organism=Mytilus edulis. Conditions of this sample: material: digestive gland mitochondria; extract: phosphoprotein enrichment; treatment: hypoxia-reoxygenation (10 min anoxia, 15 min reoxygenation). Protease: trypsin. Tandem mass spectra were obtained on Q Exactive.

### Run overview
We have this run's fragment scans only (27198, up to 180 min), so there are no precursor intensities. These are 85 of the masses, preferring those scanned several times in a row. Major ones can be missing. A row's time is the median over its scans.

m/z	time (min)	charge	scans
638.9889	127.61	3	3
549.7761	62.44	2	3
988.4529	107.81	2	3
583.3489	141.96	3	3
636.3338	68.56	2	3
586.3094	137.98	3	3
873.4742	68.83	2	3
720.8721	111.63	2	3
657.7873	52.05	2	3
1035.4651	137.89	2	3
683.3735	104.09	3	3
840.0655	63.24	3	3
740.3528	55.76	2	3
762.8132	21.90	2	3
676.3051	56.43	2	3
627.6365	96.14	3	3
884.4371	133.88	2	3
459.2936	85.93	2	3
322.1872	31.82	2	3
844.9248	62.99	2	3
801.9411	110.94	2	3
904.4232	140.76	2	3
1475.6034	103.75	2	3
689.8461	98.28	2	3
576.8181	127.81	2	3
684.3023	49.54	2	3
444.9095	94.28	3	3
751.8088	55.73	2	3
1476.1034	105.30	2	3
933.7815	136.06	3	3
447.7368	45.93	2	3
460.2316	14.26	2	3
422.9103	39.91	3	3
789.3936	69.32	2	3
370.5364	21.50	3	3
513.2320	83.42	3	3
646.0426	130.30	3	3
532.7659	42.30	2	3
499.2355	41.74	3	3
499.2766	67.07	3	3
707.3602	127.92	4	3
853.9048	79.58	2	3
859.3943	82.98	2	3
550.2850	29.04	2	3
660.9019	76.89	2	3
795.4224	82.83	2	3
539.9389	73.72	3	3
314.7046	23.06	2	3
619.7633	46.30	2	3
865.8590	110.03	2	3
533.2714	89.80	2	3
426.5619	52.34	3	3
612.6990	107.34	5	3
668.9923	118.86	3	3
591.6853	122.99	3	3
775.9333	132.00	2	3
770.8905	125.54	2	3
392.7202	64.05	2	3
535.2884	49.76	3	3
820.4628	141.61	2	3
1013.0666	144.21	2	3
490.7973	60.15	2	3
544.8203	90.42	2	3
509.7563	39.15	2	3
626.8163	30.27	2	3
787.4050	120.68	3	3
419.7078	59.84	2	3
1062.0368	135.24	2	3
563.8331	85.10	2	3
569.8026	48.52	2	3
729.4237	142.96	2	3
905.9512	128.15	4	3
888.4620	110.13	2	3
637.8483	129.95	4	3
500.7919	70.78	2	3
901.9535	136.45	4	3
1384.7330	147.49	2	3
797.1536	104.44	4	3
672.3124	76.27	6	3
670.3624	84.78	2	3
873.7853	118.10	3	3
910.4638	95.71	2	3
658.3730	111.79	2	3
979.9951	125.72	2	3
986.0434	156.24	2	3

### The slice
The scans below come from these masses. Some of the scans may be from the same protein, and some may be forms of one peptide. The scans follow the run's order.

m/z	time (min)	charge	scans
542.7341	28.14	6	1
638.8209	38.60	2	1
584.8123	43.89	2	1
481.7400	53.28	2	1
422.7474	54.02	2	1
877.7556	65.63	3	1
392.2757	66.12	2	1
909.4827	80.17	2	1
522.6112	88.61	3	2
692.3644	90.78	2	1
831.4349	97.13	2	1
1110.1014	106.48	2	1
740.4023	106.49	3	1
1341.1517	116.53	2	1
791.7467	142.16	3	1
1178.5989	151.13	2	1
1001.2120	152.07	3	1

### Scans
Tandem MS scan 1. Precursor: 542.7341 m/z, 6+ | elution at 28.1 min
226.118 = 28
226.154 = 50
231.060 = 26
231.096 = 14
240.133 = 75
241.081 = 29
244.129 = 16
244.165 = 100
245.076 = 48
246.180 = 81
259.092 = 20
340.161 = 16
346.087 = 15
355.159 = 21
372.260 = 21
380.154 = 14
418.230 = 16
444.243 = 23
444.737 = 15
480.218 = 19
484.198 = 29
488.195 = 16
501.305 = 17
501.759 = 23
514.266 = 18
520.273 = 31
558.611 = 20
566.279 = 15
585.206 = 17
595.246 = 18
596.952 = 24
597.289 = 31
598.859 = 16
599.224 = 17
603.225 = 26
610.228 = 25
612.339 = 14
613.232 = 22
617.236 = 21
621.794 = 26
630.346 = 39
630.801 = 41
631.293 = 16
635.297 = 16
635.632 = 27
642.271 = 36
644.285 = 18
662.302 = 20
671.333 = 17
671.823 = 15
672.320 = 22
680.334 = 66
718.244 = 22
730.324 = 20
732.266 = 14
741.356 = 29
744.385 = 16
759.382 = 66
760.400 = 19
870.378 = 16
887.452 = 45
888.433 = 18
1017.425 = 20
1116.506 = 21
Call: unknown

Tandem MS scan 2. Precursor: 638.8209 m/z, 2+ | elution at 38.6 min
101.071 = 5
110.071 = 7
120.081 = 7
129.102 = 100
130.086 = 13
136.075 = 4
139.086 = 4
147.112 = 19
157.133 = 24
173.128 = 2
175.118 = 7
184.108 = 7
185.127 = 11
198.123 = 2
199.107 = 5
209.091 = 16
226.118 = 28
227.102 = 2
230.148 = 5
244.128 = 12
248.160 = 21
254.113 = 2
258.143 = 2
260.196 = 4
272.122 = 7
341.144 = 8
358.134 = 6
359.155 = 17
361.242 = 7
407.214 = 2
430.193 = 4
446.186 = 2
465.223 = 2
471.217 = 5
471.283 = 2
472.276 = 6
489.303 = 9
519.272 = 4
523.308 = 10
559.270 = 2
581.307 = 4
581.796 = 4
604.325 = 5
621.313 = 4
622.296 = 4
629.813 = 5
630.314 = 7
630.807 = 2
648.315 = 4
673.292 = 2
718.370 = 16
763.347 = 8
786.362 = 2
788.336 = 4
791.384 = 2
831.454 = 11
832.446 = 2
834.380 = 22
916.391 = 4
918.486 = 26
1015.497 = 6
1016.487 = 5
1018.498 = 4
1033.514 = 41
Call: DKDSLNDQLTK [0.99]
Source protein: GOLIM4 (MEDL_21314, A0A8S3RPS2)
Assignments: y1 = 147.112, y2 = 248.160, y3 = 361.242, y4 = 489.303, y5 = 604.325, y6 = 718.370, y7 = 831.454, y8 = 918.486, y9 = 1033.514, y10++ = 581.307, b2 = 244.128, b3 = 359.155, b4 = 446.186, b5 = 559.270, b7 = 788.336, b8 = 916.391, y1-H2O = 129.102, y1-NH3 = 130.086, y2-H2O = 230.148, y4-NH3 = 472.276, y9-H2O = 1015.497, y9-NH3 = 1016.487, b2-H2O = 226.118, b2-NH3 = 227.102, b3-H2O = 341.144, precursor-H2O++ = 629.813, internal NDQ = 358.134, internal DSLN = 430.193, internal LNDQ = 471.217, Q immonium = 101.071, precursor-H2O++ iso1 = 630.314

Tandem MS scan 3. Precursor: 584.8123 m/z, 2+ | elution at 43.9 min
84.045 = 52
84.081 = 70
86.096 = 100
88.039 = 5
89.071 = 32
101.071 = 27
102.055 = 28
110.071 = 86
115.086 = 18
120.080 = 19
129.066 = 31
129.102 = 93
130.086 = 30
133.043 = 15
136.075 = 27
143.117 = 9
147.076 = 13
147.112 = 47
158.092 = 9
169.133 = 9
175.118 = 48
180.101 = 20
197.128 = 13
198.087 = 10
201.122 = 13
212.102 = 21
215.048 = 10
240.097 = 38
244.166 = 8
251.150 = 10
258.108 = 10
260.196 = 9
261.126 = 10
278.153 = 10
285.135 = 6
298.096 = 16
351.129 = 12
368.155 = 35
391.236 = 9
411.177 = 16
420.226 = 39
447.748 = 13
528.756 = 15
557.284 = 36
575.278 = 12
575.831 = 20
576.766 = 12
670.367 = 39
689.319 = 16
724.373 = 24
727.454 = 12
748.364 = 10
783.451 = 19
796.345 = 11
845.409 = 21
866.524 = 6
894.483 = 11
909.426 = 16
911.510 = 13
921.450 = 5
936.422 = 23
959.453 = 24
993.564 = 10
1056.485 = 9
Call: EQQILHC[Carbamidomethyl]LK [0.99]
Source protein: LACTB2 (MEDL_51261, A0A8S3U0L6)
Assignments: y1 = 147.112, y2 = 260.196, y3 = 420.226, y4 = 557.284, y5 = 670.367, y6 = 783.451, y7 = 911.510, b2 = 258.108, b7 = 909.426, y1-H2O = 129.102, y1-NH3 = 130.086, y7-NH3 = 894.483, y7-NH3++ = 447.748, b2-H2O = 240.097, b3-H2O = 368.155, a1 = 102.055, internal LHC[Carbamidomethyl] = 411.177, E-H2O immonium = 84.045, K-NH3 immonium = 84.081, L/I immonium = 86.096, Q immonium = 101.071, H immonium = 110.071, C(cam) immonium = 133.043

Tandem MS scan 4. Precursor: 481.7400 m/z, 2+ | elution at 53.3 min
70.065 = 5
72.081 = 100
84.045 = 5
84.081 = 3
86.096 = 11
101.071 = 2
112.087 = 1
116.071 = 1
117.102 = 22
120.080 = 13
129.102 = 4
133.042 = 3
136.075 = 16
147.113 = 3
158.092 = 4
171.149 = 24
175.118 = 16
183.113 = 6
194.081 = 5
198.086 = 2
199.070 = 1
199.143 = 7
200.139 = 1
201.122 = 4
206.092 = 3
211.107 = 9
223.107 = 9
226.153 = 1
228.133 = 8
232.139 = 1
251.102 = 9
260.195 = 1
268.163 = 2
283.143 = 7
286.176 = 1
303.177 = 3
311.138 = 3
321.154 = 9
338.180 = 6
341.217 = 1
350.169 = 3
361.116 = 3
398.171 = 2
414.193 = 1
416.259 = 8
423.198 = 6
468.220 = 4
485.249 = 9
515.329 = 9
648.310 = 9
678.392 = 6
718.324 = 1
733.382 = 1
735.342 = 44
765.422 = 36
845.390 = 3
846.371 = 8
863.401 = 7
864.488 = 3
Call: VQSYFYR [0.99]
Source protein: NDUFS7 (MEDL_3861, A0A8S3PWV8)
Assignments: y1 = 175.118, y2 = 338.180, y3 = 485.249, y4 = 648.310, y5 = 735.342, y6 = 863.401, b2 = 228.133, y1-NH3 = 158.092, y2-NH3 = 321.154, y3-NH3 = 468.220, y5-NH3 = 718.324, y6-H2O = 845.390, y6-NH3 = 846.371, y6-H2O++ = 423.198, b2-NH3 = 211.107, a2 = 200.139, internal SY-CO = 223.107, internal SY = 251.102, internal YF-CO = 283.143, internal YF = 311.138, internal SYF = 398.171, V immonium = 72.081, Q-NH3 immonium = 84.045, Q immonium = 101.071, R-NH3 immonium = 112.087, F immonium = 120.080, Y immonium = 136.075
Likely also present: VVSYVIAGR, charge 2, m/z 482.28; its peaks: b2 = 199.143, y2 = 232.139, b3 = 286.176, y3 = 303.177, y4 = 416.259, y5 = 515.329, y6 = 678.392, y7 = 765.422, y8 = 864.488

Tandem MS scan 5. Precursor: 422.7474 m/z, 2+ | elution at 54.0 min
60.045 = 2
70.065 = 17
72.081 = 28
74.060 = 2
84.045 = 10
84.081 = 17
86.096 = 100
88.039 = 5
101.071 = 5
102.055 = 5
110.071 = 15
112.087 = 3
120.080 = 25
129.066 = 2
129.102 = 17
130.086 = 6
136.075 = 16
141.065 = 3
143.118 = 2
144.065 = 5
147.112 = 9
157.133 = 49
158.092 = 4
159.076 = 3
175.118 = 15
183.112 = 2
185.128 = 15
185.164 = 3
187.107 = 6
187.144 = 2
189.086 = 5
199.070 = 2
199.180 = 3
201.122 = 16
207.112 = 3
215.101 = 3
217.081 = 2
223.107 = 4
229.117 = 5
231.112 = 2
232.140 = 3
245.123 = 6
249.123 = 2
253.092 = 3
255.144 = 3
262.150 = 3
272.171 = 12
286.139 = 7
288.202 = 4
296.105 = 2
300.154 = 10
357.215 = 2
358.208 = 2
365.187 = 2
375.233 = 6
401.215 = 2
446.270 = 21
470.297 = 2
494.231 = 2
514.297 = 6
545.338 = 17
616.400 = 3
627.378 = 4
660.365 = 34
Call: ALDVAISR [0.99]
Source protein: CYRIA/CYRIB Rac1 binding domain-containing protein (MEDL_13095, A0A8S3QVK3)
Assignments: y1 = 175.118, y2 = 262.150, y3 = 375.233, y4 = 446.270, y5 = 545.338, y6 = 660.365, b2 = 185.128, b3 = 300.154, y1-NH3 = 158.092, y2-NH3 = 245.123, y3-NH3 = 358.208, a2 = 157.133, internal IS-H2O = 183.112, internal DV-CO = 187.107, internal IS = 201.122, internal DV = 215.101, internal LD = 229.117, internal DVA = 286.139, S immonium = 60.045, V immonium = 72.081, L/I immonium = 86.096, D immonium = 88.039, R-NH3 immonium = 112.087

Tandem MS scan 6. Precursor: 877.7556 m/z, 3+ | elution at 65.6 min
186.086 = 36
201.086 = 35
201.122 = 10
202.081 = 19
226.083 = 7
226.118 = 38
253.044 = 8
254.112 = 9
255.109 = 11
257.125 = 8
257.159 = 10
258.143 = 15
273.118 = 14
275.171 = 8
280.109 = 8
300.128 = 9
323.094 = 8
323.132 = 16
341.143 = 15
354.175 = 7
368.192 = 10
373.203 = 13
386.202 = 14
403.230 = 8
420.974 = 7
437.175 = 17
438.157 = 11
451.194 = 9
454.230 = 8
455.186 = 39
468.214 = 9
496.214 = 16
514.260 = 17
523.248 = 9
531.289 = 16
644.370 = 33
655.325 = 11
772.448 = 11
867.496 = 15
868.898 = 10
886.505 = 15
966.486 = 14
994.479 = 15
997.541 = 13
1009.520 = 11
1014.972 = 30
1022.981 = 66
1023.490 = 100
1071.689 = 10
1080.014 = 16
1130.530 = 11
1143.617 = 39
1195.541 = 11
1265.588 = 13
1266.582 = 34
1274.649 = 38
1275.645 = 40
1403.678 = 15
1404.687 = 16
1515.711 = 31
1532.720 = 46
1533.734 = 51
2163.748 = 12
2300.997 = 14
Call: EAANSLGGGQNVEEMEQNKLQQQK picked at isotope +1 [0.98]
Source protein: GOLIM4 (MEDL_21314, A0A8S3RPS2)
Assignments: y2 = 275.171, y3 = 403.230, y4 = 531.289, y5 = 644.370, y7 = 886.505, y9 = 1143.617, y10 = 1274.649, y11 = 1403.678, y12 = 1532.720, y17++ = 994.479, y18++ = 1022.981, b2 = 201.086, y2-H2O = 257.159, y2-NH3 = 258.143, y3-NH3 = 386.202, y4-NH3 = 514.260, y8-NH3 = 997.541, y12-NH3 = 1515.711, b3-H2O = 254.112, b5-H2O = 455.186, internal ANS-H2O = 255.109, internal AAN = 257.125, internal ANS = 273.118, internal GQN = 300.128, y18++ iso1 = 1023.490, y10 iso1 = 1275.645, y11 iso1 = 1404.687, y12 iso1 = 1533.734

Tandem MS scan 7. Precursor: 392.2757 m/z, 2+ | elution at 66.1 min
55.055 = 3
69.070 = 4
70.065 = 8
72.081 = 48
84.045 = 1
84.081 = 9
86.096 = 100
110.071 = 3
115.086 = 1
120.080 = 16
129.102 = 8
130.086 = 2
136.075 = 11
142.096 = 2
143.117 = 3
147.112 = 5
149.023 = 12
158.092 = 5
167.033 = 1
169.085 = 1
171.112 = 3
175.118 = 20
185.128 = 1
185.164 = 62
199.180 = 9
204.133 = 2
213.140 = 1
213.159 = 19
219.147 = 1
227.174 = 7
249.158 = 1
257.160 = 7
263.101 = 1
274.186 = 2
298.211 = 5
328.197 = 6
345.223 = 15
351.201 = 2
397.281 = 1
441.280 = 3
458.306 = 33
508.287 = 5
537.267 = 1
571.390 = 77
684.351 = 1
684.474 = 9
Call: VIILAVR [0.95]
Source protein: CYRIA/CYRIB Rac1 binding domain-containing protein (MEDL_13095, A0A8S3QVK3)
Assignments: y1 = 175.118, y2 = 274.186, y3 = 345.223, y4 = 458.306, y5 = 571.390, y6 = 684.474, b2 = 213.159, y1-NH3 = 158.092, y2-NH3 = 257.160, y3-NH3 = 328.197, y4-NH3 = 441.280, a2 = 185.164, internal AV-CO = 143.117, internal AV = 171.112, internal LA = 185.128, internal II-CO = 199.180, internal II = 227.174, internal ILA = 298.211, internal ILAV = 397.281, V immonium = 72.081, L/I immonium = 86.096

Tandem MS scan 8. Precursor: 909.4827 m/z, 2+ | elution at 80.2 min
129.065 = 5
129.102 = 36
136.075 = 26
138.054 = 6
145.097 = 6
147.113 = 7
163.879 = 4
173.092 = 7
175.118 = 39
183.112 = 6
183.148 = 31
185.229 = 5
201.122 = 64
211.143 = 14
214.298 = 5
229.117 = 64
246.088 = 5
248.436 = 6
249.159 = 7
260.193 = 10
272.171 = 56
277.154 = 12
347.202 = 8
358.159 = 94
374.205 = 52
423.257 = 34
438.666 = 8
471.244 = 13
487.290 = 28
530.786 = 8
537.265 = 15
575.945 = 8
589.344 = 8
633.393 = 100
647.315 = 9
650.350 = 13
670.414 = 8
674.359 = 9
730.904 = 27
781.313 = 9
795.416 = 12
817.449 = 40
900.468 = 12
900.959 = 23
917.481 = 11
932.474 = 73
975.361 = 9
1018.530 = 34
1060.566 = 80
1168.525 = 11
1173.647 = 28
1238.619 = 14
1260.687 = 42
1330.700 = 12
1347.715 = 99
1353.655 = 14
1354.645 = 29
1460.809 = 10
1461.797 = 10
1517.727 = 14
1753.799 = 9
Call: DLEISSLKDEVANTKR [0.99]
Source protein: GOLIM4 (MEDL_21314, A0A8S3RPS2)
Assignments: y1 = 175.118, y5 = 589.344, y7 = 817.449, y8 = 932.474, y9 = 1060.566, y9++ = 530.786, y10 = 1173.647, y11 = 1260.687, y12 = 1347.715, y12++ = 674.359, y13 = 1460.809, y13++ = 730.904, y14++ = 795.416, b2 = 229.117, b3 = 358.159, b4 = 471.244, y12-NH3 = 1330.700, a2 = 201.122, precursor-H2O++ = 900.468, precursor-NH3++ = 900.959

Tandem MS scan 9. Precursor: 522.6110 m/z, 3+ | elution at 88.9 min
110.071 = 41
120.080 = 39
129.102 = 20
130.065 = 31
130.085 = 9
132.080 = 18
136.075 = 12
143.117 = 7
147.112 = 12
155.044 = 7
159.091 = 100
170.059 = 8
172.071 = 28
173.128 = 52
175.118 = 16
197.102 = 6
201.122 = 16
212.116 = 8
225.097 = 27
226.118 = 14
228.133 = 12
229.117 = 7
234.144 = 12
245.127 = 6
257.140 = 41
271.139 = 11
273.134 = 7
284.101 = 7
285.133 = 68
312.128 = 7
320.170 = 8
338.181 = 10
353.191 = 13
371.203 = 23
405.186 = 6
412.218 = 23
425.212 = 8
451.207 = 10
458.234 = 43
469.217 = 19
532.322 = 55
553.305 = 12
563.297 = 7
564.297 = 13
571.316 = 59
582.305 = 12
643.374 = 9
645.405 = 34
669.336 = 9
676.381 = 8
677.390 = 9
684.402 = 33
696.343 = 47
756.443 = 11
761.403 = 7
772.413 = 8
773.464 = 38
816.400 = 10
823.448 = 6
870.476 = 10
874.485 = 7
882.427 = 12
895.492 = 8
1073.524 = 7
Call: HFPSINWLISHSK [0.99]
Source protein: H(+)-transporting two-sector ATPase (MEDL_28798, A0A8S3S9G9)
Assignments: y1 = 147.112, y2 = 234.144, y3 = 371.203, y4 = 458.234, y5 = 571.316, y6 = 684.402, y7 = 870.476, b2 = 285.133, b4 = 469.217, b5 = 582.305, b6 = 696.343, b7 = 882.427, y1-H2O = 129.102, y1-NH3 = 130.085, y3-H2O = 353.191, y5-H2O = 553.305, b4-H2O = 451.207, b5-H2O = 564.297, a2 = 257.140, internal SI-CO = 173.128, internal SH-CO = 197.102, internal SI = 201.122, internal SH = 225.097, internal IN = 228.133, internal FP = 245.127, internal SHS = 312.128, internal ISH-H2O = 320.170, internal ISH = 338.181, internal PSIN = 412.218, internal ISHS = 425.212, H immonium = 110.071, F immonium = 120.080, W immonium = 159.091
Likely also present: GNVQLPFIR, charge 2, m/z 522.30; its peaks: b2 = 172.071, y1 = 175.118, b3 = 271.139, y4 = 532.322, y5 = 645.405, y6 = 773.464

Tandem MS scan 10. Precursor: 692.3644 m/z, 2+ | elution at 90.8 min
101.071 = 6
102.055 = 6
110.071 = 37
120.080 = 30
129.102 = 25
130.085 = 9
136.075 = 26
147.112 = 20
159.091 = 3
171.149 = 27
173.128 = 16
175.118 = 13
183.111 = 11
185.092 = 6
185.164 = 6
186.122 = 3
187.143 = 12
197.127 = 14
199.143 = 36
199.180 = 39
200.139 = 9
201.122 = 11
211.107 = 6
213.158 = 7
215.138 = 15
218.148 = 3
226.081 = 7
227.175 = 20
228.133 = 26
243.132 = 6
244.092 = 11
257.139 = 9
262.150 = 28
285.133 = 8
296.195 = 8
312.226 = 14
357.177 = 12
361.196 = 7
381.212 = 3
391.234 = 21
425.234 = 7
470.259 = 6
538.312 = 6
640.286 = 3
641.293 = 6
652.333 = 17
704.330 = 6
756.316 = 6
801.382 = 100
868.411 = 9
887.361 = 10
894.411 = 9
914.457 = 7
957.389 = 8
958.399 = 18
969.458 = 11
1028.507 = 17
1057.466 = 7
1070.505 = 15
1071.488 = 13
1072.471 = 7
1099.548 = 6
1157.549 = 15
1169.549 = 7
Call: LLENIPNNVDSR [0.99]
Source protein: H-type lectin domain-containing protein (MEDL_32154, A0A8S3SIN3)
Assignments: y1 = 175.118, y2 = 262.150, y6 = 704.330, y7 = 801.382, y8 = 914.457, y9 = 1028.507, y10 = 1157.549, b2 = 227.175, b4 = 470.259, a2 = 199.180, internal LEN = 357.177, E immonium = 102.055

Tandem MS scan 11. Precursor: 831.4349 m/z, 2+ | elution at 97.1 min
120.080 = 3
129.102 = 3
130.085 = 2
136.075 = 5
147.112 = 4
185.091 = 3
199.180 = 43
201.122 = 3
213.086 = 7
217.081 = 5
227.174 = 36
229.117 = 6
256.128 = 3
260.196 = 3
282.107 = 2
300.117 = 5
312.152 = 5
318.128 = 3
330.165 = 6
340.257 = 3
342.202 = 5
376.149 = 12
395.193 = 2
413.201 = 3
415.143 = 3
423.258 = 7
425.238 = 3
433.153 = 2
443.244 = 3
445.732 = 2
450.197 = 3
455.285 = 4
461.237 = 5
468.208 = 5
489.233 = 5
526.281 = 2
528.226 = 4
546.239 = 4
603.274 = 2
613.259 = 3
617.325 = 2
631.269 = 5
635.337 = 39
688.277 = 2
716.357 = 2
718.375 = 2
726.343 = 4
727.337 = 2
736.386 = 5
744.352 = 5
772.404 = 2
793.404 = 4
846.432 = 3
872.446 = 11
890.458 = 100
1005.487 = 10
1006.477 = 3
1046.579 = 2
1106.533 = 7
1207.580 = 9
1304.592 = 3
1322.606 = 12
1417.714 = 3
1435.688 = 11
Call: ILLDTTDPGTPDYIK [0.99]
Source protein: LACTB2 (MEDL_51261, A0A8S3U0L6)
Assignments: y1 = 147.112, y2 = 260.196, y3 = 423.258, y5 = 635.337, y6 = 736.386, y7 = 793.404, y8 = 890.458, y8++ = 445.732, y9 = 1005.487, y10 = 1106.533, y11 = 1207.580, y12 = 1322.606, y13 = 1435.688, b2 = 227.174, b3 = 340.257, b4 = 455.285, b7 = 772.404, y1-H2O = 129.102, y1-NH3 = 130.085, y5-H2O = 617.325, y6-H2O = 718.375, y8-H2O = 872.446, y12-H2O = 1304.592, a2 = 199.180, internal DP-CO = 185.091, internal LD-CO = 201.122, internal DP = 213.086, internal DT = 217.081, internal LD = 229.117, internal PGT = 256.128, internal DTT-H2O = 300.117, internal LDT-H2O = 312.152, internal DTT = 318.128, internal LDT = 330.165, internal LLD = 342.202, internal PDY = 376.149, internal DTTD = 433.153, internal PGTPD = 468.208, internal PDYI = 489.233, internal PGTPDY = 631.269, Y immonium = 136.075

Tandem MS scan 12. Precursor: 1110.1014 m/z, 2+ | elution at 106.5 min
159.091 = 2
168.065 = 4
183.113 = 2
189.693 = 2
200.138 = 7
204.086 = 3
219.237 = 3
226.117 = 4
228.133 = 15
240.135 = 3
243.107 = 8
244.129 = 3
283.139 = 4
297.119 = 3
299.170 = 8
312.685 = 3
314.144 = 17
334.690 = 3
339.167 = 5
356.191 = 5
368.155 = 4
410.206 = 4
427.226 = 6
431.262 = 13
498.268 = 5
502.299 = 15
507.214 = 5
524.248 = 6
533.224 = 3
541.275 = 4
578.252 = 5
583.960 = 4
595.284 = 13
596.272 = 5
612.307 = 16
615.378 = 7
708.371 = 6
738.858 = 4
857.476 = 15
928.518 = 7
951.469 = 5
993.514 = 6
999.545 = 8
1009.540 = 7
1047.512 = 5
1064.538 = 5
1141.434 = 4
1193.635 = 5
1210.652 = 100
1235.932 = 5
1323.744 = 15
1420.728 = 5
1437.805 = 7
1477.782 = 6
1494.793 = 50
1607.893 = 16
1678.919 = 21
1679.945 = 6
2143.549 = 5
Call: NLANQAIGNLPNAANQLAGNIK [0.98]
Source protein: GOLIM4 (MEDL_21314, A0A8S3RPS2)
Assignments: y4 = 431.262, y5 = 502.299, y6 = 615.378, y8 = 857.476, y9 = 928.518, y10 = 999.545, y12 = 1210.652, y13 = 1323.744, y14 = 1437.805, y15 = 1494.793, y16 = 1607.893, y17 = 1678.919, b2 = 228.133, b3 = 299.170, b5 = 541.275, b6 = 612.307, b10 = 1009.540, y12-NH3 = 1193.635, y14-NH3 = 1420.728, y15-NH3 = 1477.782, b5-NH3 = 524.248, b6-NH3 = 595.284, b7-NH3 = 708.371, a2 = 200.138, internal NQ = 243.107, internal PNA = 283.139, internal ANQ = 314.144, internal NQL = 356.191, internal LANQ = 427.226

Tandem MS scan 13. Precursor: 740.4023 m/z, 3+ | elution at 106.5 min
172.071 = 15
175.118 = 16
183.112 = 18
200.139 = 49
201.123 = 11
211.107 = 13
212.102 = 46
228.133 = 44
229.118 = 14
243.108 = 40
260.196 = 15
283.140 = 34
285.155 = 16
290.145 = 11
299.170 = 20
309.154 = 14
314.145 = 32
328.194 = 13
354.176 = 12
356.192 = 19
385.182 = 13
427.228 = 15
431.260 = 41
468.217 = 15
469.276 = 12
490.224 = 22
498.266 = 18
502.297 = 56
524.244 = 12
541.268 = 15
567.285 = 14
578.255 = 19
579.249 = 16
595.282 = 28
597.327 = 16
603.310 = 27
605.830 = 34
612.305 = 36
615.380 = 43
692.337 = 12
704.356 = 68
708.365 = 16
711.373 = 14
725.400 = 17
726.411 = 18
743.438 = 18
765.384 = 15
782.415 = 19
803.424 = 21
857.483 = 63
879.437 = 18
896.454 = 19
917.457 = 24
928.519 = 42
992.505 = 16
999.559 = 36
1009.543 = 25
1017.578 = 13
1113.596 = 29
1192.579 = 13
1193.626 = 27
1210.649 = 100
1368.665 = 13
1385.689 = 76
The same neutral mass as scan 12, at another charge and at about the same time. The peaks in common include that scan's b10, y4, y5, y6, y8, y9, y10 and y12.
Call: NLANQAIGNLPNAANQLAGNIK [0.99]
Source protein: GOLIM4 (MEDL_21314, A0A8S3RPS2)
Assignments: y2 = 260.196, y4 = 431.260, y5 = 502.297, y6 = 615.380, y7 = 743.438, y8 = 857.483, y9 = 928.519, y10 = 999.559, y11 = 1113.596, y12 = 1210.649, y12++ = 605.830, b2 = 228.133, b3 = 299.170, b5 = 541.268, b6 = 612.305, b8 = 782.415, b9 = 896.454, b10 = 1009.543, y7-NH3 = 726.411, y12-NH3 = 1193.626, b2-NH3 = 211.107, b5-NH3 = 524.244, b6-NH3 = 595.282, b7-NH3 = 708.365, b8-NH3 = 765.384, b9-NH3 = 879.437, b10-NH3 = 992.505, a2 = 200.139, internal GN = 172.071, internal PN = 212.102, internal NQ = 243.108, internal PNA = 283.140, internal IGN = 285.155, internal ANQ = 314.145, internal PNAA = 354.176, internal NQL = 356.192, internal ANQA = 385.182, internal LANQ = 427.228, internal PNAAN = 468.217

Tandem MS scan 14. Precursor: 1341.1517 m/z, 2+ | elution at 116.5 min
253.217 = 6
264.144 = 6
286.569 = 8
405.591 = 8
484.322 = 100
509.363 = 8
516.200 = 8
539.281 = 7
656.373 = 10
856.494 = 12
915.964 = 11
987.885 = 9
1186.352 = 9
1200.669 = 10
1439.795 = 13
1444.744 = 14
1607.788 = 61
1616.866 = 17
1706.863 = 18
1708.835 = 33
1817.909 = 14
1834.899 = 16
Call: LEGDM[Oxidation]ATIQVYEDTSGVTVGDPVLR [0.90]
Source protein: H(+)-transporting two-sector ATPase (MEDL_28798, A0A8S3S9G9)
Assignments: y4 = 484.322, y6 = 656.373, y8 = 856.494, y12 = 1200.669, y14 = 1444.744, y15 = 1607.788, y16 = 1706.863, y17 = 1834.899, y17-NH3 = 1817.909

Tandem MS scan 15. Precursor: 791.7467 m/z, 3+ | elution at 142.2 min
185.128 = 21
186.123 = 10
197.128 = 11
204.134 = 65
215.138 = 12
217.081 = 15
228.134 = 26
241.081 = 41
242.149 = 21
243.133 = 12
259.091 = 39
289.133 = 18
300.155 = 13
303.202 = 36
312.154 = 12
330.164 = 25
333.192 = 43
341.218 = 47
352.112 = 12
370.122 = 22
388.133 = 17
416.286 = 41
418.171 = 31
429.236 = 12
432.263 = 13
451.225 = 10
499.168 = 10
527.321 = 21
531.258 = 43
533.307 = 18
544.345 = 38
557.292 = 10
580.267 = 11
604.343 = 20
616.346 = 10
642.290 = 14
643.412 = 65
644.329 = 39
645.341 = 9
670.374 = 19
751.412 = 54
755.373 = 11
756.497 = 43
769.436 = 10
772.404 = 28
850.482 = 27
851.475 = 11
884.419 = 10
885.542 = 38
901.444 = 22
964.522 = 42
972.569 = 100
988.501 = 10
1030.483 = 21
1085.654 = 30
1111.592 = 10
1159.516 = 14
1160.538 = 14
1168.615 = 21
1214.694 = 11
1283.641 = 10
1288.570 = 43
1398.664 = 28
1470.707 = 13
Call: C[Carbamidomethyl]KEILQEEEELSEIVQLVGK [0.99]
Source protein: H(+)-transporting two-sector ATPase (MEDL_28798, A0A8S3S9G9)
Assignments: y2 = 204.134, y3 = 303.202, y4 = 416.286, y5 = 544.345, y6 = 643.412, y7 = 756.497, y8 = 885.542, y9 = 972.569, y10 = 1085.654, y11 = 1214.694, b2 = 289.133, b3 = 418.171, b4 = 531.258, b6 = 772.404, b7 = 901.444, b7++ = 451.225, b8 = 1030.483, b9++ = 580.267, b10 = 1288.570, y2-H2O = 186.123, y5-NH3 = 527.321, b6-NH3 = 755.373, b7-NH3 = 884.419, internal EI-CO = 215.138, internal SE = 217.081, internal VQ = 228.134, internal EE-H2O = 241.081, internal LQ = 242.149, internal EI = 243.133, internal EE = 259.091, internal ELS-H2O = 312.154, internal ELS = 330.164, internal IVQ = 341.218, internal EEE-H2O = 370.122, internal EEE = 388.133, internal SEIV = 429.236

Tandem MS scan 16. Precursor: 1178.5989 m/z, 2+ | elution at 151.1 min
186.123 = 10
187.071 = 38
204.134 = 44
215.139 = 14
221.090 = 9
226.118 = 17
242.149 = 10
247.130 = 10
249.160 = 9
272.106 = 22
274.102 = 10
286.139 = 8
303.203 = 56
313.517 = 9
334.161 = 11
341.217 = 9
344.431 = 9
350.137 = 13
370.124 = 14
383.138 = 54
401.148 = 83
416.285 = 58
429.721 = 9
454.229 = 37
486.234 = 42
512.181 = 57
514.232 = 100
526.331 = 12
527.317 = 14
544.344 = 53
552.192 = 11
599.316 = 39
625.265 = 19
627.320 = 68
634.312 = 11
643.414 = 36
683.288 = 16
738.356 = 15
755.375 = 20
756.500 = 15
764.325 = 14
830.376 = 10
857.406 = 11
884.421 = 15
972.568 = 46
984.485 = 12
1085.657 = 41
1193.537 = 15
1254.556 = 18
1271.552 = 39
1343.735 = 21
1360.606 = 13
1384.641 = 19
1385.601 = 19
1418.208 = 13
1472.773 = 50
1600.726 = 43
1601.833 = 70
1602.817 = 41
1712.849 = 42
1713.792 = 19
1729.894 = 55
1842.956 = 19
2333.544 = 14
Relative to scan 15, this peptide measures about 17.04 Da lighter. The peaks in common include that scan's y2, y3, y4, y5, y6, y7, y9 and y10. Moved by the same mass: scan 15's b2 to 272.106, b4 to 514.232, b6 to 755.375, b7 to 884.421, b10 to 1271.552.
Call: C[Pyro-carbamidomethyl]KEILQEEEELSEIVQLVGK [0.75]
Source protein: H(+)-transporting two-sector ATPase (MEDL_28798, A0A8S3S9G9), if the peptide is right
Assignments: y2 = 204.134, y3 = 303.203, y4 = 416.285, y5 = 544.344, y6 = 643.414, y7 = 756.500, y9 = 972.568, y10 = 1085.657, y12 = 1343.735, y13 = 1472.773, y14 = 1601.833, y15 = 1729.894, y16 = 1842.956, b2 = 272.106, b3 = 401.148, b4 = 514.232, b5 = 627.320, b6 = 755.375, b7 = 884.421, b10 = 1271.552, b11 = 1384.641, b13 = 1600.726, b14 = 1713.792, b14++ = 857.406, y2-H2O = 186.123, y5-NH3 = 527.317, y15-NH3 = 1712.849, b3-H2O = 383.138, b6-NH3 = 738.356, internal LQ = 242.149, internal IVQ = 341.217

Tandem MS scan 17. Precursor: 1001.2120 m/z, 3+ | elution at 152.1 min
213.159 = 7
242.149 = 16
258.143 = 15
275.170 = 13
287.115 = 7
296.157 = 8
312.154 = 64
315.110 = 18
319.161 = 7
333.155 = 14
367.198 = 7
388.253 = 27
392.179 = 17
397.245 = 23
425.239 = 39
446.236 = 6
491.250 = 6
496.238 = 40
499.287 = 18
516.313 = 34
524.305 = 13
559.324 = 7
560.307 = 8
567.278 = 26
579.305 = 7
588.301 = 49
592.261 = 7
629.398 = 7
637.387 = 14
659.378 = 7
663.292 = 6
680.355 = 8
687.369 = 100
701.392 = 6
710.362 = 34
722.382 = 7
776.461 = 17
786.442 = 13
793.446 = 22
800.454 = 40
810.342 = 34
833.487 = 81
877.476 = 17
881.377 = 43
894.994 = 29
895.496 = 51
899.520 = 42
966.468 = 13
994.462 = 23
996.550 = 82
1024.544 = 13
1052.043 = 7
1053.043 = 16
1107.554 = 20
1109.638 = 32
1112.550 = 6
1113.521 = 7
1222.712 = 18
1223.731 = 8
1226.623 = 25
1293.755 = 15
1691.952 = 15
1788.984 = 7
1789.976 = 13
Call: IVPVDIYVPGC[Carbamidomethyl]PPTAEALLYGFLQLQK [0.99]
Source protein: NDUFS7 (MEDL_3861, A0A8S3PWV8)
Assignments: y2 = 275.170, y3 = 388.253, y4 = 516.313, y5 = 629.398, y6 = 776.461, y7 = 833.487, y8 = 996.550, y9 = 1109.638, y10 = 1222.712, y11 = 1293.755, y15 = 1691.952, y16 = 1788.984, y16++ = 894.994, y19++ = 1052.043, b2 = 213.159, b5 = 524.305, b6 = 637.387, b7 = 800.454, b8 = 899.520, y2-NH3 = 258.143, y4-NH3 = 499.287, internal PPT = 296.157, internal PVD = 312.154, internal PGC[Carbamidomethyl] = 315.110, internal PPTA = 367.198, internal DIY = 392.179, internal PVDI = 425.239, internal GFLQ = 446.236, internal VDIY = 491.250, internal PPTAE = 496.238, internal PPTAEA = 567.278, internal PVDIY = 588.301, internal PVDIYV = 687.369, y16++ iso1 = 895.496, y16 iso1 = 1789.976

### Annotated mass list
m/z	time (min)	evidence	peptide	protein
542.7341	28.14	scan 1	unassigned	-
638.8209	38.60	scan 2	DKDSLNDQLTK	GOLIM4 (A0A8S3RPS2)
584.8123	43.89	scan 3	EQQILHC[Carbamidomethyl]LK	LACTB2 (A0A8S3U0L6)
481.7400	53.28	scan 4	VQSYFYR	NDUFS7 (A0A8S3PWV8)
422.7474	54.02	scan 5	ALDVAISR	CYRIA/CYRIB Rac1 binding domain-containing protein (A0A8S3QVK3)
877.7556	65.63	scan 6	EAANSLGGGQNVEEMEQNKLQQQK picked at isotope +1	GOLIM4 (A0A8S3RPS2)
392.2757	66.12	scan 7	VIILAVR	CYRIA/CYRIB Rac1 binding domain-containing protein (A0A8S3QVK3)
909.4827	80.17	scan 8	DLEISSLKDEVANTKR	GOLIM4 (A0A8S3RPS2)
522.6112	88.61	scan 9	HFPSINWLISHSK	H(+)-transporting two-sector ATPase (A0A8S3S9G9)
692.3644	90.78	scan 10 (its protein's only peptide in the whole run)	LLENIPNNVDSR	H-type lectin domain-containing protein (A0A8S3SIN3) (rests on one peptide)
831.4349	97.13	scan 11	ILLDTTDPGTPDYIK	LACTB2 (A0A8S3U0L6)
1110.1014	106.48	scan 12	NLANQAIGNLPNAANQLAGNIK	GOLIM4 (A0A8S3RPS2)
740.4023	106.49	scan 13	NLANQAIGNLPNAANQLAGNIK	GOLIM4 (A0A8S3RPS2)
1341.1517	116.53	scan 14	LEGDM[Oxidation]ATIQVYEDTSGVTVGDPVLR	H(+)-transporting two-sector ATPase (A0A8S3S9G9)
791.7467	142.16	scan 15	C[Carbamidomethyl]KEILQEEEELSEIVQLVGK	H(+)-transporting two-sector ATPase (A0A8S3S9G9)
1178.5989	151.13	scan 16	C[Pyro-carbamidomethyl]KEILQEEEELSEIVQLVGK (uncertain)	H(+)-transporting two-sector ATPase (A0A8S3S9G9), if the peptide is right
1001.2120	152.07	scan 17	IVPVDIYVPGC[Carbamidomethyl]PPTAEALLYGFLQLQK	NDUFS7 (A0A8S3PWV8)

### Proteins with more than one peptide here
- Scans 2, 6, 8, 12 and 13: 4 peptides of GOLIM4 (MEDL_21314, A0A8S3RPS2). These scans cover residues 135-161 and 328-373 of its 599 residues.
- Scans 3 and 11: 2 peptides of LACTB2 (MEDL_51261, A0A8S3U0L6). These scans cover residues 48-62 and 224-232 of its 319 residues.
- Scans 4 and 17: 2 peptides of NDUFS7 (MEDL_3861, A0A8S3PWV8). These scans cover residues 248-274 and 282-288 of its 289 residues.
- Scans 5 and 7: 2 peptides of CYRIA/CYRIB Rac1 binding domain-containing protein (MEDL_13095, A0A8S3QVK3). These scans cover residues 816-822 and 1027-1034 of its 1511 residues.
- Scans 9, 14 and 15: 3 peptides of H(+)-transporting two-sector ATPase (MEDL_28798, A0A8S3S9G9). These scans cover residues 63-87, 382-394 and 417-436 of its 466 residues. Scan 16 may belong here too.